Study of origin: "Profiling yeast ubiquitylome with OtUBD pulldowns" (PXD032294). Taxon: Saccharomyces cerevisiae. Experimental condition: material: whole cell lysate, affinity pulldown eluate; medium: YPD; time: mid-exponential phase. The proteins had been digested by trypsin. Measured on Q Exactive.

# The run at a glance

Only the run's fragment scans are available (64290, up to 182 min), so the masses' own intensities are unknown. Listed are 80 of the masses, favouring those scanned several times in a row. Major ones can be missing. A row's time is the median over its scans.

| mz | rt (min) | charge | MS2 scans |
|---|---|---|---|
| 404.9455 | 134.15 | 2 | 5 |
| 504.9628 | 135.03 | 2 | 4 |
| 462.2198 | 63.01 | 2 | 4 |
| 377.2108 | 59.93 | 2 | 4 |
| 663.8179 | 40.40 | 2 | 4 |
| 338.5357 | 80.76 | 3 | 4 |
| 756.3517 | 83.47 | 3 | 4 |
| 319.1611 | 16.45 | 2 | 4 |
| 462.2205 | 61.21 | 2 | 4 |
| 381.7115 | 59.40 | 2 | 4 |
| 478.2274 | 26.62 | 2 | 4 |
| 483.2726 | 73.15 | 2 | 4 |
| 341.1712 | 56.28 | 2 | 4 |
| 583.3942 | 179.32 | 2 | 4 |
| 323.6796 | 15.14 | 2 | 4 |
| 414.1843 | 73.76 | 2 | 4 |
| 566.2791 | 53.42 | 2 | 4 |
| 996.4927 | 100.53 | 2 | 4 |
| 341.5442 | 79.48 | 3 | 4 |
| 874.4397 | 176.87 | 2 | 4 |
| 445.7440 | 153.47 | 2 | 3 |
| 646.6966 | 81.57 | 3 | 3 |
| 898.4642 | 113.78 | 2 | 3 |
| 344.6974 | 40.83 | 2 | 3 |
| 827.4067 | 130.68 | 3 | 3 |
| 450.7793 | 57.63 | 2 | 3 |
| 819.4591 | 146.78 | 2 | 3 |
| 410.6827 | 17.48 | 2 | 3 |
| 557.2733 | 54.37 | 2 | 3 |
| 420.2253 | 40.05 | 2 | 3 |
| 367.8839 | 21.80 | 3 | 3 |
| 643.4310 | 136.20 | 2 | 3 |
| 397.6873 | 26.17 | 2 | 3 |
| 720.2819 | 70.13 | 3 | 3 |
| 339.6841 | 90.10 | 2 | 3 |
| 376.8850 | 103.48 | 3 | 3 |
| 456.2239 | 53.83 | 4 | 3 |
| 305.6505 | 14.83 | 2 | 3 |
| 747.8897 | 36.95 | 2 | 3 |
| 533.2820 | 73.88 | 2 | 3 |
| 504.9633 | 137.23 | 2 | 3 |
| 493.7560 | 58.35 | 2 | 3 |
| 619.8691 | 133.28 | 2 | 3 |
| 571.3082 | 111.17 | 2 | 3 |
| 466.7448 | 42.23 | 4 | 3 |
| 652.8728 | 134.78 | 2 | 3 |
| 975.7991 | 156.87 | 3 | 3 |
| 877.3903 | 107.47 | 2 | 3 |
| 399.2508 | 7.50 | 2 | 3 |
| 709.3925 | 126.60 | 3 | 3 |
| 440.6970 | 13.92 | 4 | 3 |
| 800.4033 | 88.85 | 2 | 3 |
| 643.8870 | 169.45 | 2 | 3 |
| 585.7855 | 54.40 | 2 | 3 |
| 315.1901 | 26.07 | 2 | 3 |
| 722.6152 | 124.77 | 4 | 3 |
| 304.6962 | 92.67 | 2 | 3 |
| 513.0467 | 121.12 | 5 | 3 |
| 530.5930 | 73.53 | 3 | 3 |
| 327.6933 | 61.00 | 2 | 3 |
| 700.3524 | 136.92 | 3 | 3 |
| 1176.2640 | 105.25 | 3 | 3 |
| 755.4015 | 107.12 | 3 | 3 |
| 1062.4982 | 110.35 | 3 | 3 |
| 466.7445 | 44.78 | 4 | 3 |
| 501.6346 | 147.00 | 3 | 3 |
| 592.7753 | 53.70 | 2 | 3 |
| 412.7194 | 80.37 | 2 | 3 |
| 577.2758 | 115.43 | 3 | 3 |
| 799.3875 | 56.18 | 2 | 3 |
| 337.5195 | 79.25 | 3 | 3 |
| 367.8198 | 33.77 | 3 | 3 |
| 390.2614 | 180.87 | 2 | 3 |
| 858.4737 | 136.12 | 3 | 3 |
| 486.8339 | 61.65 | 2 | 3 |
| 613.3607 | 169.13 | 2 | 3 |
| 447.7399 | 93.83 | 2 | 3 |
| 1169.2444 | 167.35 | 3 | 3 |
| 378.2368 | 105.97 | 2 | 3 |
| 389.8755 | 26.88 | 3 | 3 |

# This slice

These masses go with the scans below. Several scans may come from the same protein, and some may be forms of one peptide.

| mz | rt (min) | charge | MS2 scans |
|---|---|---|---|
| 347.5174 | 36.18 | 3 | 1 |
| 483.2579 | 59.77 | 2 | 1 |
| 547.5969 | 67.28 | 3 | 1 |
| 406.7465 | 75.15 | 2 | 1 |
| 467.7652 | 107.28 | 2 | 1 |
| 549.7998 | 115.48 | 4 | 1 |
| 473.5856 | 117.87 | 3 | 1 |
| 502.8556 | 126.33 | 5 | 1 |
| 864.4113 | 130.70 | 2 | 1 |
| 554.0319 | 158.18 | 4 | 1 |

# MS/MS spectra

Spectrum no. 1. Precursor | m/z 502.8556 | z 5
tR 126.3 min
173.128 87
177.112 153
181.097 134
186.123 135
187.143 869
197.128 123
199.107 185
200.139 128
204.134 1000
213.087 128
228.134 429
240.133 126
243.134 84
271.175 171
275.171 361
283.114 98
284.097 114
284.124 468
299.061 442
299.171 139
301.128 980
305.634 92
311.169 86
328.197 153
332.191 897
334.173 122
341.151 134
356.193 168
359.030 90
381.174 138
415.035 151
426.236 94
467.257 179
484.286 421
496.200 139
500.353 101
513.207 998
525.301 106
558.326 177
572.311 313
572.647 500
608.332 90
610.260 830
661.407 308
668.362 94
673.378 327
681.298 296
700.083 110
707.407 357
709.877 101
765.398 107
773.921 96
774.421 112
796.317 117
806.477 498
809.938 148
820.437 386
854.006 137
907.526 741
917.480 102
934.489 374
Assigned peaks:
y5 673.378
y6 +F 820.437
y7 +N 934.489
y11++ 709.877
y12++ +K 773.921
y14+++ +PA 572.311
b2 +YH 301.128
b4 +PD 513.207
b5 +P 610.260
b5++ 305.634
b6 +A 681.298
b6++ 341.151
b7 +D 796.317
y12-NH3++ 765.398
b2-H2O 283.114
internal DPA 284.124
internal PDPA 381.174
internal PAKE 426.236
internal PDPAD 496.200
internal PAKELE 668.362
y14+++ 13C 572.647
y12++ 13C 774.421
Proposed sequence: YHPDPADPAKELELNFSRPWK
Probability: 99%
Other possibilities: none found

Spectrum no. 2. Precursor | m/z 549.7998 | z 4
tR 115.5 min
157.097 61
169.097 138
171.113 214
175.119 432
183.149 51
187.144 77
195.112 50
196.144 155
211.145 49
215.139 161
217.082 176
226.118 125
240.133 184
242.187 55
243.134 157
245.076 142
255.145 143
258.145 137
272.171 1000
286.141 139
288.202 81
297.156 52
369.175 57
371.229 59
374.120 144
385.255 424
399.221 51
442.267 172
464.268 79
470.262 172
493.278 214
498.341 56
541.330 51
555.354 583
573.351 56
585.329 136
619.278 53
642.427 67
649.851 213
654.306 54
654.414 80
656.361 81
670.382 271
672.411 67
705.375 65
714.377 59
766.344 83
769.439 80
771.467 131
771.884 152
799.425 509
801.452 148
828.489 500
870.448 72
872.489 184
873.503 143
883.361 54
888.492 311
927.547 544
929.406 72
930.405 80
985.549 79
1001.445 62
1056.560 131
Assigned peaks:
y1 +R 175.119
y2 +P 272.171
y3 +I 385.255
y4 +L 498.341
y6 +DG 670.382
y7 +E 799.425
y8++ +K 464.268
y9 +E 1056.560
y10++ +L 585.329
y11++ +E 649.851
y12++ +E 714.377
y13++ +D 771.884
b2 +IK 242.187
b3 +E 371.229
b5 +LA 555.354
b6 +V 654.414
b7 +D 769.439
y2-NH3 255.145
y12-H2O++ 705.375
internal AV 171.113
internal IP-CO 183.149
internal IP 211.145
internal EL-CO 215.139
internal DE-CO 217.082
internal KE-H2O 240.133
internal EL 243.134
internal DE 245.076
internal KE 258.145
internal AVD 286.141
internal DEE 374.120
internal LAVD 399.221
internal KELA 442.267
Proposed sequence: IKELAVDEELEKEDGLIPR
Probability: 99%
Other possibilities: none found

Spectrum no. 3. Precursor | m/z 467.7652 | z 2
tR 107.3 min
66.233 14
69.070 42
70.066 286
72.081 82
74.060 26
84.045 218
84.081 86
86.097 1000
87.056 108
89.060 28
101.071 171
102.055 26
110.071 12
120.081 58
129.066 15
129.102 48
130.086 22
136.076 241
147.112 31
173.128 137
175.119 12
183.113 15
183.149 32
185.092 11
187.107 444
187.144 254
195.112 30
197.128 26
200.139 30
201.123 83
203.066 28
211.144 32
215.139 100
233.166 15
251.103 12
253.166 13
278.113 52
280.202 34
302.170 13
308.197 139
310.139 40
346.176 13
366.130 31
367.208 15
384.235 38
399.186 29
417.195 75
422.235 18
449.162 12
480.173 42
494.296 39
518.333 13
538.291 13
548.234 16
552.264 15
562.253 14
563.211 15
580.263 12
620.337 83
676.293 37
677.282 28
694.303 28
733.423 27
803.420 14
Assigned peaks:
y2 +PA 187.107
y5 +PPI 494.296
b5 538.291
b3-H2O 310.139
a1 102.055
internal PLP 308.197
internal PLPPI 518.333
imm(P) 70.066
imm(T) 74.060
imm(E-H2O) 84.045
imm(L/I) 86.097
Proposed sequence: ETPLPPIPA
Probability: 85%
Other possibilities: none of these (prob. 15%)

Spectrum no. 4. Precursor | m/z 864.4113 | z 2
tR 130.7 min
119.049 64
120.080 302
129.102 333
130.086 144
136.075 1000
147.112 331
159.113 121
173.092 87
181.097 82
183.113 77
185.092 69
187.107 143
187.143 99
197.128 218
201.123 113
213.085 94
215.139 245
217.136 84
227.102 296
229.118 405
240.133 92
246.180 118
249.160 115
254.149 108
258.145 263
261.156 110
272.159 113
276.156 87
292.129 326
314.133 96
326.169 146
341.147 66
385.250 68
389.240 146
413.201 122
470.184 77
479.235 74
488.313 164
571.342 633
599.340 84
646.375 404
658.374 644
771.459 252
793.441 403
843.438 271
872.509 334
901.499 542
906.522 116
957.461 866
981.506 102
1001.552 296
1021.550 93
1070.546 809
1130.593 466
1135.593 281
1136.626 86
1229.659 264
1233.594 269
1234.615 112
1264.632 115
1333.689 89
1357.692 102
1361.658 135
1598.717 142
Assigned peaks:
y1 +K 147.112
y2 +E 276.156
y3 +I 389.240
y4 +V 488.313
y6 +GT 646.375
y7 +F 793.441
y8 +L 906.522
y9 +D 1021.550
y10 +N 1135.593
y11 +E 1264.632
b2 +VS 187.107
y1-H2O 129.102
y1-NH3 130.086
y2-H2O 258.145
y5-H2O 571.342
a2 159.113
imm(F) 120.080
Proposed sequence: VSC[Methylthio]QENDLFGTVIEK
Probability: 90%
Other possibilities: none found

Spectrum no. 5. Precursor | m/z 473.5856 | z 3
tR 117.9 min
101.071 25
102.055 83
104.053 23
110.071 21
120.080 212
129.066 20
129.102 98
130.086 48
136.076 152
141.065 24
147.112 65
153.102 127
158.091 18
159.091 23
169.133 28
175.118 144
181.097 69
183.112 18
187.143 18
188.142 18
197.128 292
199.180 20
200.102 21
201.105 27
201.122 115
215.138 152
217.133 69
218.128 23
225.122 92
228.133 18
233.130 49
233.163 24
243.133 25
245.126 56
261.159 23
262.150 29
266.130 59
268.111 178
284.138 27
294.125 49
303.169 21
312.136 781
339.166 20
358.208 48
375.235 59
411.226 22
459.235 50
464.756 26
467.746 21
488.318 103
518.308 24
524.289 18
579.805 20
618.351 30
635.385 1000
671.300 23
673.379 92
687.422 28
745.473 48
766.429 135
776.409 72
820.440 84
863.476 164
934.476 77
Compared with scan 1, this peptide measures about 1091.51 Da lighter. The peaks in common include scan 1's y5, y6 and y7.
Assigned peaks:
y1 +K 147.112
y5 673.379
y6 +F 820.440
y7 +N 934.476
y7++ 467.746
y8++ +L 524.289
b2 +EL 243.133
y1-H2O 129.102
y1-NH3 130.086
y7-NH3++ 459.235
y9-H2O++ 579.805
b2-H2O 225.122
a1 102.055
a2 215.138
imm(F) 120.080
imm(W) 159.091
Proposed sequence: ELELNFSRPWK
Probability: 99%
Other possibilities: none found

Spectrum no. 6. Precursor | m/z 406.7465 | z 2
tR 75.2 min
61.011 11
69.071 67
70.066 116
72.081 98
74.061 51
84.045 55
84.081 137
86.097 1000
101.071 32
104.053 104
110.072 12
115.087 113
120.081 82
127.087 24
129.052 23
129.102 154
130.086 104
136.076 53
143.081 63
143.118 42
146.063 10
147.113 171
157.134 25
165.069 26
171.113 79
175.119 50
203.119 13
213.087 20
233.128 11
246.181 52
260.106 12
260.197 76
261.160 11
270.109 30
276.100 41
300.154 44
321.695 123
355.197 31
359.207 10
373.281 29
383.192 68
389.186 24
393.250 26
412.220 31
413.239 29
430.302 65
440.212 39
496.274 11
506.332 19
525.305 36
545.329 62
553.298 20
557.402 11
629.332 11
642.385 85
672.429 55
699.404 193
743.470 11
Assigned peaks:
y1 +K 147.113
y2 +I 260.197
y3 +L 373.281
y4 +G 430.302
y5 +D 545.329
y6 +P 642.385
y6++ 321.695
y7 +G 699.404
b2 +IG 171.113
b4 +PD 383.192
b5 +G 440.212
b6 +L 553.298
y1-H2O 129.102
y1-NH3 130.086
a2 143.118
a4 355.197
a5 412.220
a6 525.305
internal PD 213.087
internal GPD 270.109
internal PDGLI 496.274
imm(P) 70.066
imm(K-NH3) 84.081
imm(L/I) 86.097
Proposed sequence: IGPDGLIK
Probability: 99%
Other possibilities: none found

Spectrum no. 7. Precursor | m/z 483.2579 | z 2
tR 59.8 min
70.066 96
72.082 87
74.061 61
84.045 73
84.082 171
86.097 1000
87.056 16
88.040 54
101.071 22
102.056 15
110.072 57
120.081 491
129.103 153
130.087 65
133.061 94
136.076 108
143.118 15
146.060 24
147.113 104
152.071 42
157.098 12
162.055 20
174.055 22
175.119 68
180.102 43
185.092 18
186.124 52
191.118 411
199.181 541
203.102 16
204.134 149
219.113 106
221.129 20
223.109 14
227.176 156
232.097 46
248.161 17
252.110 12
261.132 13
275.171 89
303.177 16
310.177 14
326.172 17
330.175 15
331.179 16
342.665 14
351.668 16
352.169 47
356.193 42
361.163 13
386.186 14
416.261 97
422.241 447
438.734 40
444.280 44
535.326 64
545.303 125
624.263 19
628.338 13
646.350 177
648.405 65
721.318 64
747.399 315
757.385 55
Assigned peaks:
y1 +R 175.119
y2 +Q 303.177
y3 +L 416.261
y4 +E 545.303
y5 +T 646.350
y6 +T 747.399
b2 +AF 219.113
y5-H2O 628.338
y7-H2O++ 438.734
a2 191.118
internal TT-H2O 185.092
internal TT 203.102
imm(T) 74.061
imm(E-H2O) 84.045
imm(L/I) 86.097
imm(Q) 101.071
imm(E) 102.056
imm(F) 120.081
Proposed sequence: AFTTELQR
Probability: 99%
Other possibilities: none found

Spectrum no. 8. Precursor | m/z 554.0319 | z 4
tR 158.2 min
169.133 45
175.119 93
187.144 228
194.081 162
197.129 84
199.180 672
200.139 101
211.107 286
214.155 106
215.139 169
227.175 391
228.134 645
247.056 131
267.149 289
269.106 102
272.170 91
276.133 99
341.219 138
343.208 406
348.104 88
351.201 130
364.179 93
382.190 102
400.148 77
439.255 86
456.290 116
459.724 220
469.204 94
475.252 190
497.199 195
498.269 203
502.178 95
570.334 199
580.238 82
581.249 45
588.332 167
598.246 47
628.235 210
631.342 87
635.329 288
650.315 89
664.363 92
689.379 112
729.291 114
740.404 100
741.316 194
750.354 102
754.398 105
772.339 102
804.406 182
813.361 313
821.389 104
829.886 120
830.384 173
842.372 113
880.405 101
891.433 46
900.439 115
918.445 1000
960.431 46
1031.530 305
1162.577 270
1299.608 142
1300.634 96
Assigned peaks:
y3 +GFK 351.201
y4 +F 498.269
y5 +H 635.329
y6 +D 750.354
y7 +A 821.389
y8 +P 918.445
y8++ 459.724
y9 +L 1031.530
y10 +M 1162.577
y11 +H 1299.608
y11++ 650.315
y14++ +PC[Methylthio]L 829.886
y15++ +T 880.405
b2 +VQ 228.134
b3 +L 341.219
y8-H2O 900.439
y13-H2O++ 772.339
b2-NH3 211.107
a2 200.139
internal TPC[Methylthio] 348.104
internal LHM 382.190
internal C[Methylthio]LH 400.148
internal PC[Methylthio]LH 497.199
internal PC[Methylthio]LHM 628.235
y14++ 13C 830.384
Proposed sequence: VQLLTPC[Methylthio]LHMLPADHFGFK
Probability: 99%
Other possibilities: none found

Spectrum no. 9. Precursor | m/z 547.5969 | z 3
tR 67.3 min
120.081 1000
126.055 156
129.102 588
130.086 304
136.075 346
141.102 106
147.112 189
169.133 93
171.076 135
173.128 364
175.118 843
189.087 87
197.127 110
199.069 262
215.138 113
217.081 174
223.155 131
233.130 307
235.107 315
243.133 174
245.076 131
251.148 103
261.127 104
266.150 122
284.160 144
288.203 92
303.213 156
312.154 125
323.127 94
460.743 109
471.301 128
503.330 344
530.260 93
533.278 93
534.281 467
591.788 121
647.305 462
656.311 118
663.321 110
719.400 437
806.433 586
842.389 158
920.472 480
Assigned peaks:
y1 +R 175.118
y2 +K 303.213
y4 +SI 503.330
y6 +SE 719.400
y7 +S 806.433
y8 +N 920.472
y8++ 460.743
y9++ +F 534.281
y10++ +D 591.788
y11++ +E 656.311
b2 +ES 217.081
y11-H2O++ 647.305
b2-H2O 199.069
b3-H2O 312.154
a2 189.087
internal IE-CO 215.138
internal IE 243.133
internal ED 245.076
imm(F) 120.081
Proposed sequence: ESIEDFNSSESIKR
Probability: 99%
Other possibilities: none found

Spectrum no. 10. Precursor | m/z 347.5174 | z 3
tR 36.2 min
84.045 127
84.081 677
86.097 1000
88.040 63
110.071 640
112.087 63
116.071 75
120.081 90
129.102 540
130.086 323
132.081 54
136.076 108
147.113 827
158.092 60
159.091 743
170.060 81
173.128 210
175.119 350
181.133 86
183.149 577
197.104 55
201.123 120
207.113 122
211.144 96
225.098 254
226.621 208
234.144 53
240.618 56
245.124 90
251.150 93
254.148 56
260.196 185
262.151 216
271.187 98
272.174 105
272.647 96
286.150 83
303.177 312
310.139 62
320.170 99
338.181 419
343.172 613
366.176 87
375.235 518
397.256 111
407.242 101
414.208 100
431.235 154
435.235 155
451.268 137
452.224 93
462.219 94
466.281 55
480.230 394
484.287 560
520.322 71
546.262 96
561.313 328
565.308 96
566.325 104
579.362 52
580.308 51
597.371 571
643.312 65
Assigned peaks:
y1 +R 175.119
y2 +S 262.151
y3 +I 375.235
y4 +W 561.313
b3 +RAD 343.172
b4 +H 480.230
b4++ 240.618
y1-NH3 158.092
y2-NH3 245.124
y4-NH3++ 272.647
b4-H2O 462.219
imm(L/I) 86.097
imm(D) 88.040
imm(H) 110.071
imm(R-NH3) 112.087
imm(W) 159.091
Proposed sequence: RADHWISR
Probability: 99%
Other possibilities: none found

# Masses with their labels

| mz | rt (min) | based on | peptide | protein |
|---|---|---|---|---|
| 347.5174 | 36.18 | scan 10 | RADHWISR | TYW1 |
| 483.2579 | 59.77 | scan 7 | AFTTELQR | TYW1 |
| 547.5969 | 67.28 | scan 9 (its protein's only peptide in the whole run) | ESIEDFNSSESIKR | PAN2 (rests on one peptide) |
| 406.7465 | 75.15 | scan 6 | IGPDGLIK | TYW1 |
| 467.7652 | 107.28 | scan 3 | ETPLPPIPA | TYW1 |
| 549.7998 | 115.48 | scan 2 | IKELAVDEELEKEDGLIPR | NPL4 |
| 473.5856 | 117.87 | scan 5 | ELELNFSRPWK | KRS1 |
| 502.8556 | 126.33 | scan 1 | YHPDPADPAKELELNFSRPWK | KRS1 |
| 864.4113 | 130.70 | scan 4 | VSC[Methylthio]QENDLFGTVIEK | NPL4 |
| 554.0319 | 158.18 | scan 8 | VQLLTPC[Methylthio]LHMLPADHFGFK | KRS1 |

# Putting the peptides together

- Scans 1, 5 and 8: 3 peptides of Lysine--tRNA ligase, cytoplasmic (KRS1, P15180). These scans cover residues 206-224 and 376-396 of its 591 residues.
- Scans 2 and 4: 2 peptides of Nuclear protein localization protein 4 (NPL4, P33755). These scans cover residues 14-28 and 113-131 of its 580 residues.
- Scans 3, 6, 7 and 10: 4 peptides of S-adenosyl-L-methionine-dependent tRNA 4-demethylwyosine synthase (TYW1, Q08960). These scans cover residues 183-190, 323-330, 700-707 and 802-810 of its 810 residues.